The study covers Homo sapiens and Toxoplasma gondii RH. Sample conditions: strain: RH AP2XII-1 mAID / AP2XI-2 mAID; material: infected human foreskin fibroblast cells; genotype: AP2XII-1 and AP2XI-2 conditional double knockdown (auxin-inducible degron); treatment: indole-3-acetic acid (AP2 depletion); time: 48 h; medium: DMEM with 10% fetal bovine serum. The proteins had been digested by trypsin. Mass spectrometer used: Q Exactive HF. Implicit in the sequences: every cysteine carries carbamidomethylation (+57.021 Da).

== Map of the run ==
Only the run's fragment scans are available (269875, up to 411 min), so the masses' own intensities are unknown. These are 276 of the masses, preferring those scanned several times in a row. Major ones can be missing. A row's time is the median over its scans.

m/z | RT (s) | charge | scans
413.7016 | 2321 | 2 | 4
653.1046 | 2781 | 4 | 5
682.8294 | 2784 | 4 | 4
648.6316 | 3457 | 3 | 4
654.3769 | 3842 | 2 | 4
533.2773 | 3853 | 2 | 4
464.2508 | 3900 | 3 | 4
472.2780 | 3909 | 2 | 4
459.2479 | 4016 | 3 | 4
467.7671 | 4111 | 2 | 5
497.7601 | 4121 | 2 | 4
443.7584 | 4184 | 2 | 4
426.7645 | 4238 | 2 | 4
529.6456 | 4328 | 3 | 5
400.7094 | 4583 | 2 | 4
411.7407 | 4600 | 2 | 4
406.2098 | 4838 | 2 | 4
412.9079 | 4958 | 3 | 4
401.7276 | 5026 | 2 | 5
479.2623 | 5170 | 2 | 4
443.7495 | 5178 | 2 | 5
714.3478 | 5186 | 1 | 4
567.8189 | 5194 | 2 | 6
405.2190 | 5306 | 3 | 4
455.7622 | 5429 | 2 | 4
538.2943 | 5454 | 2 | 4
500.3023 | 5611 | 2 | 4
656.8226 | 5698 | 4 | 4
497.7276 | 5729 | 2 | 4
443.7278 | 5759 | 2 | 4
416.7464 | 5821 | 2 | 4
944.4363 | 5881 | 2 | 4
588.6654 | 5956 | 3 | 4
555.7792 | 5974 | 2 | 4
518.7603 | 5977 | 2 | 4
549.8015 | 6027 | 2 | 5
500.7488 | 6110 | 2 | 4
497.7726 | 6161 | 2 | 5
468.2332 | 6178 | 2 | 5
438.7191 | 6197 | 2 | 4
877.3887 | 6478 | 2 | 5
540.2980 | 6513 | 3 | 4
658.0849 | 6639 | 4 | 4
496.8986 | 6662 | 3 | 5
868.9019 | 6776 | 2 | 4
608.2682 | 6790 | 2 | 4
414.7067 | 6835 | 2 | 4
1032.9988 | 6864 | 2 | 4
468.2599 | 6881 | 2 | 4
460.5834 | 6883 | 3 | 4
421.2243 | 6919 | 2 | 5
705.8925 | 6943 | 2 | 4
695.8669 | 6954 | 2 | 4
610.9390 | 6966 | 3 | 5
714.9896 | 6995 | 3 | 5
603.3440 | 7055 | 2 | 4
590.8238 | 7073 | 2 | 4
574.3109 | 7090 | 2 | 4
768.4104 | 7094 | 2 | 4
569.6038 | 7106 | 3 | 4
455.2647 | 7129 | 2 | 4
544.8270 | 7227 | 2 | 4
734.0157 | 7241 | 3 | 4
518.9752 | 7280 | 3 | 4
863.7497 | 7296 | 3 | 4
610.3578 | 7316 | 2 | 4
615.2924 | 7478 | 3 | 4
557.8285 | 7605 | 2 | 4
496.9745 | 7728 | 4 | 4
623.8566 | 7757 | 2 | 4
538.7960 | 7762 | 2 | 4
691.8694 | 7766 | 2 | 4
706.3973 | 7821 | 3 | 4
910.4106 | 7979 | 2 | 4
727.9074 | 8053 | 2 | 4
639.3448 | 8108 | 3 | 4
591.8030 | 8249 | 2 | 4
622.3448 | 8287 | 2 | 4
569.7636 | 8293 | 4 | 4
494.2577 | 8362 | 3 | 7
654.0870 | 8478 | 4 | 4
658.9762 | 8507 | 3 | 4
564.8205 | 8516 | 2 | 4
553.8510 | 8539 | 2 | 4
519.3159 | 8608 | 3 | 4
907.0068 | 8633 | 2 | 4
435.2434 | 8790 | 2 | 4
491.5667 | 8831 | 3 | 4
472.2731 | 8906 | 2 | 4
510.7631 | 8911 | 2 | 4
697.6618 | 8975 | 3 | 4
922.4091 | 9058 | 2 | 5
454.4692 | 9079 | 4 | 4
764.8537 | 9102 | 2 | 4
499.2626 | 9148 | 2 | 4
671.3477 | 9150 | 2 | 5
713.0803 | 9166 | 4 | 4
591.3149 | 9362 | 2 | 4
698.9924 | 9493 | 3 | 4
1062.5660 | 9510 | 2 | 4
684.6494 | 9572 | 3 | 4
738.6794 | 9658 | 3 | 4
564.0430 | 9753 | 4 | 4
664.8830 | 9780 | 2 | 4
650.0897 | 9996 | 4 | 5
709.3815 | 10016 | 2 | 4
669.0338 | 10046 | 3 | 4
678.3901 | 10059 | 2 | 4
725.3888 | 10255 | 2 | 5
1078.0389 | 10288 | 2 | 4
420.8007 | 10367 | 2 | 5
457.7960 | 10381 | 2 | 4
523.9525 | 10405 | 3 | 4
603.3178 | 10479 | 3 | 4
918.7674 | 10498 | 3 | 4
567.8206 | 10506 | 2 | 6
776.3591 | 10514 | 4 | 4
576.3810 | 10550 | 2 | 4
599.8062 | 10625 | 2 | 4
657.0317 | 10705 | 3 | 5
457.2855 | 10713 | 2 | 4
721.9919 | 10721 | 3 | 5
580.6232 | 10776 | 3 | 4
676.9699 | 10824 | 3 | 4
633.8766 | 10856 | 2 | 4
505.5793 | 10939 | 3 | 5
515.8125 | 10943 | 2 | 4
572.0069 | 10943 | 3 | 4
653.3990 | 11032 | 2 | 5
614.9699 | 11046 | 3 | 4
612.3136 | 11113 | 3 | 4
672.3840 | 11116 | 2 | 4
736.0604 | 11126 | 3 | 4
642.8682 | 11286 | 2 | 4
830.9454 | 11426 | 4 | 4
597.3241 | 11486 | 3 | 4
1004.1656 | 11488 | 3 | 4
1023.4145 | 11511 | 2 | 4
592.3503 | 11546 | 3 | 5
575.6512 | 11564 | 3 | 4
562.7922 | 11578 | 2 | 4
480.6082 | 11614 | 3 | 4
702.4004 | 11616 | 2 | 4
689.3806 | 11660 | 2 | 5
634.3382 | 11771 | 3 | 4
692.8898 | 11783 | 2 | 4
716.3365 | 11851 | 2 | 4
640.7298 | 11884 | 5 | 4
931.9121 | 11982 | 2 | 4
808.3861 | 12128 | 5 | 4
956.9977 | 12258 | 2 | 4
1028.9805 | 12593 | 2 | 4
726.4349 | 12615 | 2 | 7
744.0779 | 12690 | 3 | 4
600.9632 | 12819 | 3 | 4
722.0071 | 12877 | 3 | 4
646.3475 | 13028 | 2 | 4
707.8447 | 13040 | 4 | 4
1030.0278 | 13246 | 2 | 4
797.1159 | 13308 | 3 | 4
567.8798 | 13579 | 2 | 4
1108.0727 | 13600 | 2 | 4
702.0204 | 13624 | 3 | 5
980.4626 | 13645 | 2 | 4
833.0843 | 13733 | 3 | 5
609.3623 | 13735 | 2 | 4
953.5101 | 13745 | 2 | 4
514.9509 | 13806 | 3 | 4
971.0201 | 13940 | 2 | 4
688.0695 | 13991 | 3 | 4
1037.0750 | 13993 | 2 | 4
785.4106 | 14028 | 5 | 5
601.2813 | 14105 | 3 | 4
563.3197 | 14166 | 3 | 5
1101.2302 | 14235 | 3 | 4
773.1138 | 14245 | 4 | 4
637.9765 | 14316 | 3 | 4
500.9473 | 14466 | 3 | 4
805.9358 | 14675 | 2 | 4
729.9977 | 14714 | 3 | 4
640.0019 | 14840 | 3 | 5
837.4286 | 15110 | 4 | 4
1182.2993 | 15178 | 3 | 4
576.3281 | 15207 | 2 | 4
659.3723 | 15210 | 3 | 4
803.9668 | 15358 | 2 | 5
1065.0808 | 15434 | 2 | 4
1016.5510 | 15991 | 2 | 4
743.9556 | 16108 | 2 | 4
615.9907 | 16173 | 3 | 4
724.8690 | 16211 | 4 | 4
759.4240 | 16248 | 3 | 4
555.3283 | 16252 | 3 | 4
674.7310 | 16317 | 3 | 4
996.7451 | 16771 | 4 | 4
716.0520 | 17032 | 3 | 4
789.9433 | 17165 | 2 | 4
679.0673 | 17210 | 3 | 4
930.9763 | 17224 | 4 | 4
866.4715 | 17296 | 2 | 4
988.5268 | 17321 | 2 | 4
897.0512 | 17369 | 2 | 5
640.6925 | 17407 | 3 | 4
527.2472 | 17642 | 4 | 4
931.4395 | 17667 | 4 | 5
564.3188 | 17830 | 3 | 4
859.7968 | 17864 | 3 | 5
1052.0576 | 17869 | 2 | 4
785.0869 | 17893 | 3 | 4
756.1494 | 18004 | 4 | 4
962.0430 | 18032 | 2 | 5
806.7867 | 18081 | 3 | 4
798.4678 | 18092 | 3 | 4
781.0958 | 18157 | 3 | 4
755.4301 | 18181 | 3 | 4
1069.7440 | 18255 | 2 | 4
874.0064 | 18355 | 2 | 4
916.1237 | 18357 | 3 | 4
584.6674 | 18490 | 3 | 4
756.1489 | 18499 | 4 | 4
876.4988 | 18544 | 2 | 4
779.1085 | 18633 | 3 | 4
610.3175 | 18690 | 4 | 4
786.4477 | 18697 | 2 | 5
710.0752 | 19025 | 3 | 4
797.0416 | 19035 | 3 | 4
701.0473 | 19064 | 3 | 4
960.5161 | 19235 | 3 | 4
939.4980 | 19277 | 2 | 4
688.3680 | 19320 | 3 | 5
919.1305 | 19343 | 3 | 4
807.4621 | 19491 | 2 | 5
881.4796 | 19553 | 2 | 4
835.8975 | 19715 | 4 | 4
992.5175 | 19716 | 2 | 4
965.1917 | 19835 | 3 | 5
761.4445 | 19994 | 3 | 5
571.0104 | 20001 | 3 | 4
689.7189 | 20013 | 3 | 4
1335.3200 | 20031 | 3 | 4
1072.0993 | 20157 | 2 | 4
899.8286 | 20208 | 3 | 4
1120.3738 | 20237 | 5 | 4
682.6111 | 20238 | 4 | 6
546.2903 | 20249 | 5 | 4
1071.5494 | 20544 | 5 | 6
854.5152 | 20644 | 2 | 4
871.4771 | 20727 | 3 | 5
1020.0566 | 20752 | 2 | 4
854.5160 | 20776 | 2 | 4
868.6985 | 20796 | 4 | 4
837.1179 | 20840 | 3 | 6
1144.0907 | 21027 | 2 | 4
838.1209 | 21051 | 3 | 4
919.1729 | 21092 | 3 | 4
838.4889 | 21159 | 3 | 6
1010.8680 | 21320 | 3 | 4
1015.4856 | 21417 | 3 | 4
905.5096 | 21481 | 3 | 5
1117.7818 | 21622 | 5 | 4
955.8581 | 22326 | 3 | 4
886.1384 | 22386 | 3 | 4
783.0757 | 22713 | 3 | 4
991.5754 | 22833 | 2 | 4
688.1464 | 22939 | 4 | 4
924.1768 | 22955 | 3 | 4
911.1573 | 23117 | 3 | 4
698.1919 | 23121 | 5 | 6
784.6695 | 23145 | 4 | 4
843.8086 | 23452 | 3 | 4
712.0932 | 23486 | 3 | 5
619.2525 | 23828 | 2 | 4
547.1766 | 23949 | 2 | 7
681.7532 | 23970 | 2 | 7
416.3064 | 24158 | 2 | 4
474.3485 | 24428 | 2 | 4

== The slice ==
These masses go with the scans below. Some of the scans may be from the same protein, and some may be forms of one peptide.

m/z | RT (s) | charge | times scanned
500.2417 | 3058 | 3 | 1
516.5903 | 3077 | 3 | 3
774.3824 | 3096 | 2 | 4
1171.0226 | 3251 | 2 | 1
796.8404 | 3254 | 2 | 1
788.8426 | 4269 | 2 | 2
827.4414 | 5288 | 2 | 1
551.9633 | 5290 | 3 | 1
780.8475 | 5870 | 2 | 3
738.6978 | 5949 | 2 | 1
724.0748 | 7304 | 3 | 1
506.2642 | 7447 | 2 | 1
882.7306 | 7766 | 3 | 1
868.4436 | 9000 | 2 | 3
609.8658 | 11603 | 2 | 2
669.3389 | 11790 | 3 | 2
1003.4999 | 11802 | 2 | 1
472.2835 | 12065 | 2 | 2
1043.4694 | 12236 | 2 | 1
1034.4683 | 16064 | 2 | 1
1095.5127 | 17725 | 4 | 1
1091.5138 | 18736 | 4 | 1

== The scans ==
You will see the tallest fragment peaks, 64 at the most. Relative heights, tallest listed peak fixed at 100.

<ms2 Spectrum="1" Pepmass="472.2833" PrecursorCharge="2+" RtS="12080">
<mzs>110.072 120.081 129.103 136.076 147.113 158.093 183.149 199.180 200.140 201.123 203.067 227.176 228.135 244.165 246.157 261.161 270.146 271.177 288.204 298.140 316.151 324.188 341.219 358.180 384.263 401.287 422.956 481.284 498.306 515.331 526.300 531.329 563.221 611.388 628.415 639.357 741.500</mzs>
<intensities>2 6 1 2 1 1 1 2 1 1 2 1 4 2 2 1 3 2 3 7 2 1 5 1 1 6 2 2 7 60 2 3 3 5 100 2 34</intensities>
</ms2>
Peak labels:
288.204  y2
401.287  y3
515.331  y4
628.415  y5
741.500  y6
203.067  b2
316.151  b3
158.093  y1-NH3
271.177  y2-NH3
384.263  y3-NH3
498.306  y4-NH3
611.388  y5-NH3
298.140  b3-H2O
199.180  int(LL-CO)
200.140  int(LN-CO)
201.123  int(SL)
227.176  int(LL)
228.135  int(LN)
341.219  int(LLN)
Top candidate: DSLLNLLR (prob. 0.99)

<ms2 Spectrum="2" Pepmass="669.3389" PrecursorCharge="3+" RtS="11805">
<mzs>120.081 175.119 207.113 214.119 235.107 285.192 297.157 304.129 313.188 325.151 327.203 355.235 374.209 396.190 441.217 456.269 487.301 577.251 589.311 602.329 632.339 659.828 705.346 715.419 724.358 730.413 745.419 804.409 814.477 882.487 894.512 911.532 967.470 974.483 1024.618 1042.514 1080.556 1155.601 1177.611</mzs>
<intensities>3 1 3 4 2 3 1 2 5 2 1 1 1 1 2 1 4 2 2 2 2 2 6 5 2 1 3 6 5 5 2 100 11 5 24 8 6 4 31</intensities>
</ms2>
Peak labels:
577.251  y5
705.346  y6
804.409  y7
967.470  y8
1080.556  y9
1177.611  y10
589.311  y10++
235.107  b2
304.129  b3-H2O
207.113  a2
374.209  int(PIY)
730.413  int(PIYVKE)
120.081  imm. F
Top candidate: FSSFVNFPIYVKEEDGK (prob. 0.90)
Looks chimeric with: AAAVLPVLDLAQR/2 at m/z 668.90, with y1 175.119, b3 214.119, b4 313.188, y4 487.301, y5 602.329, y7 814.477, y8 911.532, y9 1024.618

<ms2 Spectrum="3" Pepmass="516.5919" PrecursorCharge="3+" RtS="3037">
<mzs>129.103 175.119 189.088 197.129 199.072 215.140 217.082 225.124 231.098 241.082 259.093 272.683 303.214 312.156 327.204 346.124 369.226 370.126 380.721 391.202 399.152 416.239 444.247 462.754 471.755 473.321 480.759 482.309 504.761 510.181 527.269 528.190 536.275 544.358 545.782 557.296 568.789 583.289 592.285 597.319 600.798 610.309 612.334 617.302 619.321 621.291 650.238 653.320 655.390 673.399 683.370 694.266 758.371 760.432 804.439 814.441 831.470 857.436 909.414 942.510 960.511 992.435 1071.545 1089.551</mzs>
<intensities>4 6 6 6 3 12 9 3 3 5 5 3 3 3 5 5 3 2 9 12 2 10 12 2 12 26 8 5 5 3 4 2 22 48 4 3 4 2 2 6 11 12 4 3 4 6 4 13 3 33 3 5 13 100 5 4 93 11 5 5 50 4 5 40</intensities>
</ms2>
Peak labels:
175.119  y1
303.214  y2
473.321  y4
544.358  y5
272.683  y5++
673.399  y6
760.432  y7
380.721  y7++
831.470  y8
416.239  y8++
960.511  y9
480.759  y9++
1089.551  y10
653.320  y12++
655.390  y6-H2O
814.441  y8-NH3
942.510  y9-H2O
471.755  y9-H2O++
1071.545  y10-H2O
536.275  y10-H2O++
600.798  y11-H2O++
225.124  b2-H2O
312.156  b3-H2O
215.140  a2
189.088  int(SE-CO)
199.072  int(SE-H2O)
217.082  int(SE)
231.098  int(EE-CO)
241.082  int(EE-H2O)
259.093  int(EE)
346.124  int(SEE)
Top candidate: ELSEEEASEAGLKR (prob. 0.99)

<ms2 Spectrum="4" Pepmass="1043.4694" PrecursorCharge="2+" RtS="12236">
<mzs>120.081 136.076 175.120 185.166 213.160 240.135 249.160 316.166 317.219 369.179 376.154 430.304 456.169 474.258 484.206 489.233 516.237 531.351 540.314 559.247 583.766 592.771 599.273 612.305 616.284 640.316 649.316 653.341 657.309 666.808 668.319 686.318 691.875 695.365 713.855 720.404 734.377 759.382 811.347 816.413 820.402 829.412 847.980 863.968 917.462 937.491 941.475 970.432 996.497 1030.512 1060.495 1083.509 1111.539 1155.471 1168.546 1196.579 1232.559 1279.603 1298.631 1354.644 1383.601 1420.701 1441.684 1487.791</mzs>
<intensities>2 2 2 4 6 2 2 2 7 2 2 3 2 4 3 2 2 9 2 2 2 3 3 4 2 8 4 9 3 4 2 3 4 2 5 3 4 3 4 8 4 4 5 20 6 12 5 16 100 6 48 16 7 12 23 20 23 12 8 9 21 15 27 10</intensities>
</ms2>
Peak labels:
175.120  y1
653.341  y5
816.413  y6
1060.495  y8
1232.559  y10
996.497  y8-CH4SO
1168.546  y10-CH4SO
249.160  a2
120.081  imm. F
136.076  imm. Y
Top candidate: YLSNTSWGDPM[+15.9949]YSIMFR as its M+2 isotope (prob. 0.45); alternatively YLSN[+0.9840]TSWGDPM[+15.9949]YSIMFR as its M+1 isotope (prob. 0.05); alternatively something unlisted (prob. 0.50)

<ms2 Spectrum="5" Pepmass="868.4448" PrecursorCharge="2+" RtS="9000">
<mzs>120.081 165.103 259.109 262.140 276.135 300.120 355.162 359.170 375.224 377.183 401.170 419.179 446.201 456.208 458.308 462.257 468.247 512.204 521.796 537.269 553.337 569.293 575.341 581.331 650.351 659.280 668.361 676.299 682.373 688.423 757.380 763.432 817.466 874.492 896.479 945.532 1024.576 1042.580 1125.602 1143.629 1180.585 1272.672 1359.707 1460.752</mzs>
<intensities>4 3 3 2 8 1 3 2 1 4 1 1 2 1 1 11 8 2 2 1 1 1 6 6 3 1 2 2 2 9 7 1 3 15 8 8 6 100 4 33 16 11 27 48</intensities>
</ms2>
Peak labels:
262.140  y2
375.224  y3
462.257  y4
575.341  y5
688.423  y6
817.466  y7
874.492  y8
945.532  y9
1042.580  y10
521.796  y10++
1143.629  y11
1272.672  y12
1359.707  y13
1460.752  y14
276.135  b2
377.183  b3
1024.576  y10-H2O
259.109  b2-NH3
359.170  b3-H2O
446.201  b4-H2O
676.299  b6-H2O
355.162  int(PAGE)
419.179  int(TSET)
468.247  int(PAGEL)
581.331  int(PAGELI)
120.081  imm. F
Top candidate: FQTSETPAGELISLDK (prob. 0.99)

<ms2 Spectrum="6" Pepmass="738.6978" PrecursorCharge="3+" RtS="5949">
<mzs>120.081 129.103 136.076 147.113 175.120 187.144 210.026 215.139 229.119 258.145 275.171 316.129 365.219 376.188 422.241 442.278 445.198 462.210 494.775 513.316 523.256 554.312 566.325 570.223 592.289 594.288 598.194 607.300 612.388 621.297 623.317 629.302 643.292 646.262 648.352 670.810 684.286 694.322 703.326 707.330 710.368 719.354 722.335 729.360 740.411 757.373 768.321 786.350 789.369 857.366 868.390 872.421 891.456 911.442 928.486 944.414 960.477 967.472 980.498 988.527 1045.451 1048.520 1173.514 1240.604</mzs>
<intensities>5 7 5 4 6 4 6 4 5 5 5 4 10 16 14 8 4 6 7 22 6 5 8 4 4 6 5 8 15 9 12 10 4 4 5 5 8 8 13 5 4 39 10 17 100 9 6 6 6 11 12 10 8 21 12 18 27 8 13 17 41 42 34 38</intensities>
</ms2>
Peak labels:
175.120  y1
786.350  y6
857.366  y7
944.414  y8
1045.451  y9
1173.514  y10
215.139  b2
928.486  b8
768.321  y6-H2O
187.144  a2
Top candidate: ITSQQALWLQTSATEDEHR (prob. 0.90)

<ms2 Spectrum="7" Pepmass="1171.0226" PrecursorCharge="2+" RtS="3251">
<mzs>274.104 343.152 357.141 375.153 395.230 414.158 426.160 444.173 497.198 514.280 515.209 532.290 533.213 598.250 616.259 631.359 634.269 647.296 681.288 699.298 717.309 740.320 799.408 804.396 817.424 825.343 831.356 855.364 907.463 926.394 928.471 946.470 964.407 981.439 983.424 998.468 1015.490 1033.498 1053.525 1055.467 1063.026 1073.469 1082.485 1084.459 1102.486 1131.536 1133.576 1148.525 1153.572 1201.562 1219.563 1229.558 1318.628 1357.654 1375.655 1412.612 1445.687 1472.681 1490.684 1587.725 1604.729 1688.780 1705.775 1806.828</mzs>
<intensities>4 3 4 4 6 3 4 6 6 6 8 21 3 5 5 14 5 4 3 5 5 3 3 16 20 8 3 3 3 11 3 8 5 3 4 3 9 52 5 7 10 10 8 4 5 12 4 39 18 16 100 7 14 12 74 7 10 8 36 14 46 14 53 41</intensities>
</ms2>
Peak labels:
395.230  y3
532.290  y4
631.359  y5
817.424  y7
946.470  y8
1033.498  y9
1148.525  y10
1219.563  y11
1318.628  y12
1375.655  y13
1490.684  y14
1604.729  y15
1705.775  y16
1806.828  y17
274.104  b3
375.153  b4
634.269  b7
514.280  y4-H2O
799.408  y7-H2O
1015.490  y9-H2O
1201.562  y11-H2O
1357.654  y13-H2O
1472.681  y14-H2O
357.141  b4-H2O
444.173  b5-H2O
515.209  b6-H2O
616.259  b7-H2O
717.309  b8-H2O
831.356  b9-H2O
Top candidate: SDATSATTNDGVADSEGEVHTFK as its M+2 isotope (prob. 0.99)

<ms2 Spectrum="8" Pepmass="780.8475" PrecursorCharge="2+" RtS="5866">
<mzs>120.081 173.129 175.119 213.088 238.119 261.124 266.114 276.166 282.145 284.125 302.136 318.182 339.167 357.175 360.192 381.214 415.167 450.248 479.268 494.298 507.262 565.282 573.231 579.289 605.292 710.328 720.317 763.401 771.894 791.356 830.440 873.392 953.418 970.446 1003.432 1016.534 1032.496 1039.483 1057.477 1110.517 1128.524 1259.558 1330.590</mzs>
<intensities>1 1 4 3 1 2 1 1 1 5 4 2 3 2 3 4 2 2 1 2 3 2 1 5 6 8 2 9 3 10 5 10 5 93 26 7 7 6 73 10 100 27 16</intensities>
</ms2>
Peak labels:
175.119  y1
450.248  y3
579.289  y4
710.328  y5
873.392  y6
970.446  y7
1057.477  y8
1128.524  y9
1259.558  y10
1330.590  y11
302.136  b3
953.418  y7-NH3
213.088  b2-H2O
284.125  b3-H2O
415.167  b4-H2O
573.231  b6-H2O
261.124  int(PY)
120.081  imm. F
Top candidate: ETAMASPYMEQFR (prob. 0.99)

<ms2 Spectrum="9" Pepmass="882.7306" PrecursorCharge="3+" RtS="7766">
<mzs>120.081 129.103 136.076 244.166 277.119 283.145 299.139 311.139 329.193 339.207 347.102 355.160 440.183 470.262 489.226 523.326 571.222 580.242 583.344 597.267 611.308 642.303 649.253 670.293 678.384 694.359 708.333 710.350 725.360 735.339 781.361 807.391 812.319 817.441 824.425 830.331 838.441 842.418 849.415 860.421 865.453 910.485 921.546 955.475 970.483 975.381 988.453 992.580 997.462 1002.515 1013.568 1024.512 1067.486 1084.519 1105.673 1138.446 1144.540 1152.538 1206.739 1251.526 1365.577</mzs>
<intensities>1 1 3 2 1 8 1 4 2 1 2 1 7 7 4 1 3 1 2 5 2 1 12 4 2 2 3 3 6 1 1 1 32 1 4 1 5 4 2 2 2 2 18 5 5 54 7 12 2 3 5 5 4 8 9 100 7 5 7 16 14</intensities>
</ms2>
Peak labels:
329.193  y3
489.226  y4
649.253  y5
812.319  y6
975.381  y7
1138.446  y8
1251.526  y9
1365.577  y10
988.453  y15++
311.139  b2
440.183  b3
571.222  b4
670.293  b5
1152.538  b9
781.361  b6-NH3
283.145  a2
277.119  int(FE)
355.160  int(PEQ)
597.267  int(PEQQN)
710.350  int(PEQQNI)
120.081  imm. F
136.076  imm. Y
Top candidate: YFEMVKPEQQNIYYYCCPGR as its M+1 isotope (prob. 0.99)

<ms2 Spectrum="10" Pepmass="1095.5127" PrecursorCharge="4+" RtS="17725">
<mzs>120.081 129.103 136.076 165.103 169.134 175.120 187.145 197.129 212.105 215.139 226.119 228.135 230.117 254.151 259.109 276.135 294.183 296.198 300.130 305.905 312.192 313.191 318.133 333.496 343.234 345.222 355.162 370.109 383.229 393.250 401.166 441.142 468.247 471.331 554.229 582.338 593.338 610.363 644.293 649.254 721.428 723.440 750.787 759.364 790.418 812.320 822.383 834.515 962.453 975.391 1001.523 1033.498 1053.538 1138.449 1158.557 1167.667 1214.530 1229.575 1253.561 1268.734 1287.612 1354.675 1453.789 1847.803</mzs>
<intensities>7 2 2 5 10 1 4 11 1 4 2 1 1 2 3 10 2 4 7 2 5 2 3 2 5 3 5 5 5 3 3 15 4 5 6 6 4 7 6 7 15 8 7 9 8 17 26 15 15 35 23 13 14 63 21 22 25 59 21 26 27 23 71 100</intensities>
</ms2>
Peak labels:
175.120  y1
165.103  y3++
649.254  y5
812.320  y6
975.391  y7
1138.449  y8
1847.803  y14
276.135  b2
962.453  b25+++
259.109  b2-NH3
226.119  int(PAG)
318.133  int(TSE)
355.162  int(PEQ)
468.247  int(PAGEL)
120.081  imm. F
136.076  imm. Y
Top candidate: FQTSETPAGELISLDKYFEM[+15.9949]VKPEQQNIYYYCCPGR as its M+1 isotope (prob. 0.85); alternatively something unlisted (prob. 0.15)

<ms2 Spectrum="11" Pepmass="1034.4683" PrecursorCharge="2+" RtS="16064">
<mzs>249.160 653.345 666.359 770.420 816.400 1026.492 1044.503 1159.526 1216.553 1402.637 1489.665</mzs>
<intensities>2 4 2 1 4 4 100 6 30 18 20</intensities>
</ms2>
Peak labels:
653.345  y5
1044.503  y8
1159.526  y9
1216.553  y10
1402.637  y11
1489.665  y12
1026.492  y8-H2O
249.160  a2
Top candidate: YLSNTSWGDPMYSIMFR (prob. 0.90)

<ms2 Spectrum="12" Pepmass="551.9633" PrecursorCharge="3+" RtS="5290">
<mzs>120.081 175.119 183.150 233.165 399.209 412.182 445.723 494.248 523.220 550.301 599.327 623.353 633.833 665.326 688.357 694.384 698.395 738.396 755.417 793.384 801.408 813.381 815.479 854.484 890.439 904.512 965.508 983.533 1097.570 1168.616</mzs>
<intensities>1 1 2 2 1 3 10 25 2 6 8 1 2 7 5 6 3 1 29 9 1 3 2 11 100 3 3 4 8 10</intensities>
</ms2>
Peak labels:
175.119  y1
399.209  y3
599.327  y5
698.395  y6
755.417  y7
854.484  y8
983.533  y9
1097.570  y10
1168.616  y11
738.396  y7-NH3
965.508  y9-H2O
688.357  b13-NH3++
233.165  a2
412.182  int(PANE)
120.081  imm. F
Top candidate: LFQPANEVGVSLHSR (prob. 0.99)
Looks chimeric with: LPPQDFLDR/2 at m/z 550.79, with y4 550.301, y5 665.326, y6 793.384, y7 890.439

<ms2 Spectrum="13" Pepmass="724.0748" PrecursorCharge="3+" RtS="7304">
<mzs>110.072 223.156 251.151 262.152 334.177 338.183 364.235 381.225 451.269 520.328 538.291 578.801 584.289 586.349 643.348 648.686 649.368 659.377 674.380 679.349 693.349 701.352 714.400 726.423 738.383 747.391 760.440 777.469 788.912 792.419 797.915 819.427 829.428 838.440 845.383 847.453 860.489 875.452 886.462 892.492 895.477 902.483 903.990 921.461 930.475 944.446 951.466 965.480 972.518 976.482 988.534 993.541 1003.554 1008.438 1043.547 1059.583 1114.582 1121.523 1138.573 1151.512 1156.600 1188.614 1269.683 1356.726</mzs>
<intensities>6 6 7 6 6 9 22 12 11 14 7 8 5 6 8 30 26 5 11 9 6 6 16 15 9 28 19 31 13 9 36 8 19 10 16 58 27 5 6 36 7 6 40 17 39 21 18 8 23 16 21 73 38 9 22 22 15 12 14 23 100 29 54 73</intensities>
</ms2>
Peak labels:
520.328  y4
649.368  y5
777.469  y6
892.492  y7
993.541  y8
1156.600  y9
578.801  y9++
1269.683  y10
1356.726  y11
747.391  y12++
797.915  y13++
847.453  y14++
903.990  y15++
972.518  y16++
648.686  y16+++
364.235  b3
451.269  b8++
760.440  y6-NH3
875.452  y7-NH3
1138.573  y9-H2O
738.383  y12-H2O++
788.912  y13-H2O++
838.440  y14-H2O++
895.477  y15-NH3++
223.156  int(LH-CO)
251.151  int(LH)
338.183  int(VTH)
110.072  imm. H
Top candidate: LLHIVTHSLYTDKEVFVR (prob. 0.99)

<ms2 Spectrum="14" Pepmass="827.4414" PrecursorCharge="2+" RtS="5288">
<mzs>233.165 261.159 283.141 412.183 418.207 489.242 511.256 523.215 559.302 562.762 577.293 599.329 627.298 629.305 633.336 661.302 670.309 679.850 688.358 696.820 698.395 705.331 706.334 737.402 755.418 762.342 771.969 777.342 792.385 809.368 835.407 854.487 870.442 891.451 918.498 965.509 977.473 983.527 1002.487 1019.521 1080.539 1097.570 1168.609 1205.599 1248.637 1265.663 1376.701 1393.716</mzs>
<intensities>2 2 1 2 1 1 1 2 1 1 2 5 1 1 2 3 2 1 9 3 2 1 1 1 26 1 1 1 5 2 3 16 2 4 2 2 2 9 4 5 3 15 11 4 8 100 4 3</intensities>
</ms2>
Same neutral mass as scan 12, at another charge and at about the same time. Shared peaks include that scan's y5, y6, y7, y8, y9, y10 and y11.
Peak labels:
599.329  y5
698.395  y6
755.418  y7
854.487  y8
983.527  y9
1097.570  y10
1168.609  y11
1265.663  y12
633.336  y12++
1393.716  y13
261.159  b2
737.402  y7-H2O
965.509  y9-H2O
1080.539  y10-NH3
1248.637  y12-NH3
1376.701  y13-NH3
688.358  b13-NH3++
233.165  a2
283.141  int(PAN)
412.183  int(PANE)
511.256  int(PANEV)
Top candidate: LFQPANEVGVSLHSR (prob. 0.99)

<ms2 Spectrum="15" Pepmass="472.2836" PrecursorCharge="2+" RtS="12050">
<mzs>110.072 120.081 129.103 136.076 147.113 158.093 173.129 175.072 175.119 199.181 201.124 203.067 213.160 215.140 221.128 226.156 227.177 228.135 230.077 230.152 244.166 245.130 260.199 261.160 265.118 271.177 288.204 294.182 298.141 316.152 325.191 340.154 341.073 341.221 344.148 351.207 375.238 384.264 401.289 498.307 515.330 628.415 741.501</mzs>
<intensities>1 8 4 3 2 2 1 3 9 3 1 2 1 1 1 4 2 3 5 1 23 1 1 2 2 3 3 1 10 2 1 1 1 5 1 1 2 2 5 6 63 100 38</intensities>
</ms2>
Same precursor as scan 1. The peaks in common include scan 1's b2, b3, y2, y3, y4, y5 and y6.
Peak labels:
175.119  y1
288.204  y2
401.289  y3
515.330  y4
628.415  y5
741.501  y6
203.067  b2
316.152  b3
158.093  y1-NH3
271.177  y2-NH3
384.264  y3-NH3
498.307  y4-NH3
298.141  b3-H2O
175.072  a2
173.129  int(SL-CO)
199.181  int(LL-CO)
201.124  int(SL)
227.177  int(LL)
228.135  int(LN)
341.221  int(LLN)
Top candidate: DSLLNLLR (prob. 0.99)

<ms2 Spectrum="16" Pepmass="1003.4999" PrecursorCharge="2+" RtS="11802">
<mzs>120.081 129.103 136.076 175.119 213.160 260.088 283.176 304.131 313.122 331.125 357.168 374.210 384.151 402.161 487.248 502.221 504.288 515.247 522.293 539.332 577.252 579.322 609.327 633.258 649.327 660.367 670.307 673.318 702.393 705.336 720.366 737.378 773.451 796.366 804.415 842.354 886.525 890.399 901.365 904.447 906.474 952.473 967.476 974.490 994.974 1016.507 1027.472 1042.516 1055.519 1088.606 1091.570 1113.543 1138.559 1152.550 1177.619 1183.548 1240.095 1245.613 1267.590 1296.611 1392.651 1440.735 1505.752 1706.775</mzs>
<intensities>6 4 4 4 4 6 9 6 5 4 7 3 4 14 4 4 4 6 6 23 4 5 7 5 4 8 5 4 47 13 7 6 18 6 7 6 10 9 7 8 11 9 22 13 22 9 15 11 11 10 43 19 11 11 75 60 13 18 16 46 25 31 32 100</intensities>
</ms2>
The same neutral mass as scan 2, in a different charge state and at about the same time. Shared peaks include scan 2's y5, y6, y7, y8 and y10.
Peak labels:
577.252  y5
705.336  y6
804.415  y7
967.476  y8
1177.619  y10
129.103  y1-H2O
304.131  b3-H2O
120.081  imm. F
136.076  imm. Y
Top candidate: FSSFVNFPIYVKEEDGK (prob. 0.90)
Looks chimeric with: SGDAAIVDMVPGKPM[+15.9949]CVESFSDYPPLGR/3 at m/z 1004.47, with y1 175.119, b3 260.088, b4 331.125, b6 515.247, y5 539.332, y6 702.393, y10 1138.559

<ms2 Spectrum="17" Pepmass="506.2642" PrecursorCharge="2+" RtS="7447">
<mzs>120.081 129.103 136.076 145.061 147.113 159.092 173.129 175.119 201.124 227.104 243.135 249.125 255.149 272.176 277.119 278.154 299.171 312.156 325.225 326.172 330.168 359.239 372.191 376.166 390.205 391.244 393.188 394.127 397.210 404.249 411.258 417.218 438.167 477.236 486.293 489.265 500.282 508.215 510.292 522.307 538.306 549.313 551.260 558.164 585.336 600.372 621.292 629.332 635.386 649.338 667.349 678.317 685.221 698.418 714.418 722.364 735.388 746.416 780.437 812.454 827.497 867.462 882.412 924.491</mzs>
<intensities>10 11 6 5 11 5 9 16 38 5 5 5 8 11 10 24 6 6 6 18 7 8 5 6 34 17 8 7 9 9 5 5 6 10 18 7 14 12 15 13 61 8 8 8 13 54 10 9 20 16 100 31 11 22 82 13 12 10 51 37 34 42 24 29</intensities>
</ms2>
Peak labels:
147.113  y1
278.154  y2
391.244  y3
538.306  y4
667.349  y5
780.437  y6
867.462  y7
924.491  y8
145.061  b2
621.292  b6
129.103  y1-H2O
649.338  y5-H2O
312.156  int(SLE-H2O)
330.168  int(SLE)
372.191  int(LEF-H2O)
390.205  int(LEF)
477.236  int(SLEF)
120.081  imm. F
Top candidate: SGSLEFLMK (prob. 0.99)

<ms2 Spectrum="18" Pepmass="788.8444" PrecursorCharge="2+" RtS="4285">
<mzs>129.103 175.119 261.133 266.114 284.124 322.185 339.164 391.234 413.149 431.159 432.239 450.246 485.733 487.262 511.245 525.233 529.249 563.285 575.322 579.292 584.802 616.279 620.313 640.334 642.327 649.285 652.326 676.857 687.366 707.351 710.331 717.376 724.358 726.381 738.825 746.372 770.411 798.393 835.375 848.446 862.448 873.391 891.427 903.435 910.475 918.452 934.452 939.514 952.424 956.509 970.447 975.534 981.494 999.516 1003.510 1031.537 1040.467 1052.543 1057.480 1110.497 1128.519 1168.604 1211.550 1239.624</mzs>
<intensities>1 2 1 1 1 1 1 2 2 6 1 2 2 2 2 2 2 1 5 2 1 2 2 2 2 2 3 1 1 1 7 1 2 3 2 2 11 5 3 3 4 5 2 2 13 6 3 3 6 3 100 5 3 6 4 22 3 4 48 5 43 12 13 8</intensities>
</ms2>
Compared with scan 8, the neutral mass is about 15.99 Da heavier. The peaks in common include that scan's y1, y3, y4, y5, y6, y7, y8 and y9.
Peak labels:
175.119  y1
322.185  y2
450.246  y3
579.292  y4
710.331  y5
873.391  y6
970.447  y7
485.733  y7++
1057.480  y8
529.249  y8++
1128.519  y9
432.239  y3-H2O
1110.497  y9-H2O
1211.550  y10-CH4SO
284.124  b3-H2O
431.159  b4-H2O
Top candidate: ETAM[+15.9949]ASPYMEQFR (prob. 0.99)

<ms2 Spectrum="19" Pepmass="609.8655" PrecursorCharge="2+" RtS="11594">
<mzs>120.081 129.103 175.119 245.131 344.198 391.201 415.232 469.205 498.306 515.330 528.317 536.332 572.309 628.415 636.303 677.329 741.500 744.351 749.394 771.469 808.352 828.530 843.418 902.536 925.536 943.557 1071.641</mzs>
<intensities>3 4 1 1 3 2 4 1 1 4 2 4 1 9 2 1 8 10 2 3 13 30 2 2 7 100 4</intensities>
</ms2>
Against scan 15, this peptide measures about 275.16 Da heavier. The peaks in common include scan 15's y1, y4, y5 and y6.
Peak labels:
175.119  y1
515.330  y4
628.415  y5
741.500  y6
828.530  y7
943.557  y8
536.332  y9++
391.201  b3
498.306  y4-NH3
120.081  imm. F
Top candidate: FKDSLLNLLR (prob. 0.99)

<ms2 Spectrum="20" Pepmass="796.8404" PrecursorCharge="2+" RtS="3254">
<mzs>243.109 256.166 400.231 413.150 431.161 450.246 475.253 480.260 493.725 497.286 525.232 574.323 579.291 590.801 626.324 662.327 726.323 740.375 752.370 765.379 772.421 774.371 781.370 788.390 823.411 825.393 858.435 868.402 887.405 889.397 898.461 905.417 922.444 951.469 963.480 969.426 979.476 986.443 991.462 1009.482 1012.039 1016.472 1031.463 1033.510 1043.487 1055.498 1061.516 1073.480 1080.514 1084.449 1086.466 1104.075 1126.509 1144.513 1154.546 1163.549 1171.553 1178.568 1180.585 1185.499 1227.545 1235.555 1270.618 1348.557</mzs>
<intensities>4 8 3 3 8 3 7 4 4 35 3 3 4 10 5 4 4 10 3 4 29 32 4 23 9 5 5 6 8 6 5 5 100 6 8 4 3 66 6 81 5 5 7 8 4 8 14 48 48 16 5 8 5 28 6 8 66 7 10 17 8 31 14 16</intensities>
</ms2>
Against scan 18, the neutral mass is about 15.99 Da heavier. Recurring here: that scan's y3 and y4. Moved by the same mass, divided by the ion's charge: that scan's y5 to 726.323, y6 to 889.397, y7 to 986.443, y7++ to 493.725, y8 to 1073.480.
Peak labels:
450.246  y3
579.291  y4
726.323  y5
889.397  y6
986.443  y7
493.725  y7++
1073.480  y8
1144.513  y9
662.327  y5-CH4SO
825.393  y6-CH4SO
922.444  y7-CH4SO
969.426  y7-NH3
1009.482  y8-CH4SO
1080.514  y9-CH4SO
1126.509  y9-H2O
1227.545  y10-CH4SO
431.161  b4-H2O
Top candidate: ETAM[+15.9949]ASPYM[+15.9949]EQFR (prob. 0.99)
Looks chimeric with: AALVYGQM[+15.9949]NEPPGAR/2 at m/z 795.39, with b3 256.166, y4 400.231, y5 497.286, y6 626.324, y7 740.375, y8 887.405, y11 1235.555

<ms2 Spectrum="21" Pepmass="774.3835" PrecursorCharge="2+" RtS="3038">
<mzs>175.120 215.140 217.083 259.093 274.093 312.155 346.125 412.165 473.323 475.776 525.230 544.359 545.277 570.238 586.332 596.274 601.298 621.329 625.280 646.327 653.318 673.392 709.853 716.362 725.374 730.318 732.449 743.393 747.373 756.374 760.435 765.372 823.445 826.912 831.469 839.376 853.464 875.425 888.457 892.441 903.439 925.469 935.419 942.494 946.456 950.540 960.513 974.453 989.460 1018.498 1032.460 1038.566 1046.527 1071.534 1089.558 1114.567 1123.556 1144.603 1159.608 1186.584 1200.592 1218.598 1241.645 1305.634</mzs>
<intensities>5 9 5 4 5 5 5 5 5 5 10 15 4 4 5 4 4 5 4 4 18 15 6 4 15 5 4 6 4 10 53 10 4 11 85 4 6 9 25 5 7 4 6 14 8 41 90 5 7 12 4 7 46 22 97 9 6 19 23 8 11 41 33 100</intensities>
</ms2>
Same neutral mass as scan 3, at another charge and at about the same time. Shared peaks include that scan's y4, y5, y6, y7, y8, y9, y10 and y12++.
Peak labels:
175.120  y1
473.323  y4
544.359  y5
673.392  y6
760.435  y7
831.469  y8
960.513  y9
1089.558  y10
545.277  y10++
1218.598  y11
1305.634  y12
653.318  y12++
709.853  y13++
942.494  y9-H2O
1071.534  y10-H2O
1200.592  y11-H2O
601.298  y11-NH3++
312.155  b3-H2O
570.238  b5-H2O
215.140  a2
765.372  p-H2O++
217.083  int(SE)
259.093  int(EE)
346.125  int(SEE)
Top candidate: ELSEEEASEAGLKR (prob. 0.99)

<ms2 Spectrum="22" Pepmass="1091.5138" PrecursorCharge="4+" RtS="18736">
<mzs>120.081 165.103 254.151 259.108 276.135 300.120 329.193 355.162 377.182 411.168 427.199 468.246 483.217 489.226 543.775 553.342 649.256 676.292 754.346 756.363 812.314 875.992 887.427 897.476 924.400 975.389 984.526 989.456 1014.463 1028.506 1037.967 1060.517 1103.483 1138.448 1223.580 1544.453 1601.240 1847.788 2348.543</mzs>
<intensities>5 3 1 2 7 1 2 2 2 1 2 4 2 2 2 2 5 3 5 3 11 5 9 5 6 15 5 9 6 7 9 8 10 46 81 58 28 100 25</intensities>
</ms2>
Peak labels:
329.193  y3
165.103  y3++
489.226  y4
649.256  y5
812.314  y6
975.389  y7
1138.448  y8
1847.788  y14
924.400  y14++
1037.967  y16++
1103.483  y17++
1601.240  y25++
1223.580  y30+++
276.135  b2
377.182  b3
259.108  b2-NH3
676.292  b6-H2O
355.162  int(PEQ)
468.246  int(PAGEL)
483.217  int(PEQQ)
120.081  imm. F
Top candidate: FQTSETPAGELISLDKYFEMVKPEQQNIYYYCCPGR as its M+1 isotope (prob. 0.90)

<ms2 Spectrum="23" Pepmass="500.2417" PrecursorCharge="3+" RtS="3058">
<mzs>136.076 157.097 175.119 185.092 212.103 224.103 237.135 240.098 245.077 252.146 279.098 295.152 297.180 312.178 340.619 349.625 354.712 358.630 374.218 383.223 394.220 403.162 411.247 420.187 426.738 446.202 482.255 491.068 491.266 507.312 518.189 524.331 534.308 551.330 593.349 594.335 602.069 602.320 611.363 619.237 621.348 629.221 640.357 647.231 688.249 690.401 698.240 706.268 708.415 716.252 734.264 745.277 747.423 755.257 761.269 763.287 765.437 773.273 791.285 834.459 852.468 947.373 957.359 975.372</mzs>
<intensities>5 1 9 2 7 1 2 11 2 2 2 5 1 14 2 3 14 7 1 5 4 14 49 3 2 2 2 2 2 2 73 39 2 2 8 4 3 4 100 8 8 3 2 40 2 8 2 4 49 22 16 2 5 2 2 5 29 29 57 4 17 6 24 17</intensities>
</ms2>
Peak labels:
747.423  y6
374.218  y6++
834.459  y7
491.266  y8++
518.189  b4
482.255  y8-H2O++
Top candidate: DCLEFSNIHHVK (prob. 0.75); alternatively something unlisted (prob. 0.25)

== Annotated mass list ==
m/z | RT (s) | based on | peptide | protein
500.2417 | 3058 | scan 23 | DCLEFSNIHHVK (uncertain) | Heat shock protein 90, putative (A0A0F7UMP6), if the peptide is right
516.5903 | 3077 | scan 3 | ELSEEEASEAGLKR | Heat shock protein 90, putative (A0A0F7UMP6)
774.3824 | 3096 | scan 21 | ELSEEEASEAGLKR | Heat shock protein 90, putative (A0A0F7UMP6)
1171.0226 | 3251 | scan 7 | SDATSATTNDGVADSEGEVHTFK as its M+2 isotope | Heat shock protein 90, putative (A0A0F7UMP6)
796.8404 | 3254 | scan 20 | ETAM[+15.9949]ASPYM[+15.9949]EQFR | Heat shock protein 90, putative (A0A0F7UMP6)
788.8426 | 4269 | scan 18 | ETAM[+15.9949]ASPYMEQFR | Heat shock protein 90, putative (A0A0F7UMP6)
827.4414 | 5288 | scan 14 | LFQPANEVGVSLHSR | Heat shock protein 90, putative (A0A0F7UMP6)
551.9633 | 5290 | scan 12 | LFQPANEVGVSLHSR | Heat shock protein 90, putative (A0A0F7UMP6)
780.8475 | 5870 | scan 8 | ETAMASPYMEQFR | Heat shock protein 90, putative (A0A0F7UMP6)
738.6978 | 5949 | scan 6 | ITSQQALWLQTSATEDEHR | Heat shock protein 90, putative (A0A0F7UMP6)
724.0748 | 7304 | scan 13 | LLHIVTHSLYTDKEVFVR | Heat shock protein 90, putative (A0A0F7UMP6)
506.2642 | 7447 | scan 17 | SGSLEFLMK | Heat shock protein 90, putative (A0A0F7UMP6)
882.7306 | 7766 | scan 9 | YFEMVKPEQQNIYYYCCPGR as its M+1 isotope | Heat shock protein 90, putative (A0A0F7UMP6)
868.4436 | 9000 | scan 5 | FQTSETPAGELISLDK | Heat shock protein 90, putative (A0A0F7UMP6)
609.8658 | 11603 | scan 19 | FKDSLLNLLR | Heat shock protein 90, putative (A0A0F7UMP6)
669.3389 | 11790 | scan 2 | FSSFVNFPIYVKEEDGK | Heat shock protein 90, putative (A0A0F7UMP6)
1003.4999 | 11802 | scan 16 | FSSFVNFPIYVKEEDGK | Heat shock protein 90, putative (A0A0F7UMP6)
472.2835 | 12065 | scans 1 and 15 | DSLLNLLR | Heat shock protein 90, putative (A0A0F7UMP6)
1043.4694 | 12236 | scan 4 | YLSNTSWGDPM[+15.9949]YSIMFR as its M+2 isotope (only a guess) | Heat shock protein 90, putative (A0A0F7UMP6), if the peptide is right
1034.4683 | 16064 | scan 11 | YLSNTSWGDPMYSIMFR | Heat shock protein 90, putative (A0A0F7UMP6)
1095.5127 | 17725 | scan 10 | FQTSETPAGELISLDKYFEM[+15.9949]VKPEQQNIYYYCCPGR as its M+1 isotope | Heat shock protein 90, putative (A0A0F7UMP6)
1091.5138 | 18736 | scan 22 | FQTSETPAGELISLDKYFEMVKPEQQNIYYYCCPGR as its M+1 isotope | Heat shock protein 90, putative (A0A0F7UMP6)

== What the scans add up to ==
- Scans 1, 2, 3, 5, 6, 7, 8, 9, 10, 11, 12, 13, 14, 15, 16, 17, 18, 19, 20, 21 and 22: 14 peptides of Heat shock protein 90, putative (BN1205_014980, A0A0F7UMP6, Toxoplasma gondii). These scans cover residues 142-164, 170-187, 257-265, 320-333, 361-377, 381-399, 404-420, 441-455 and 549-607 of its 861 residues. Scans 4 and 23 may belong here too.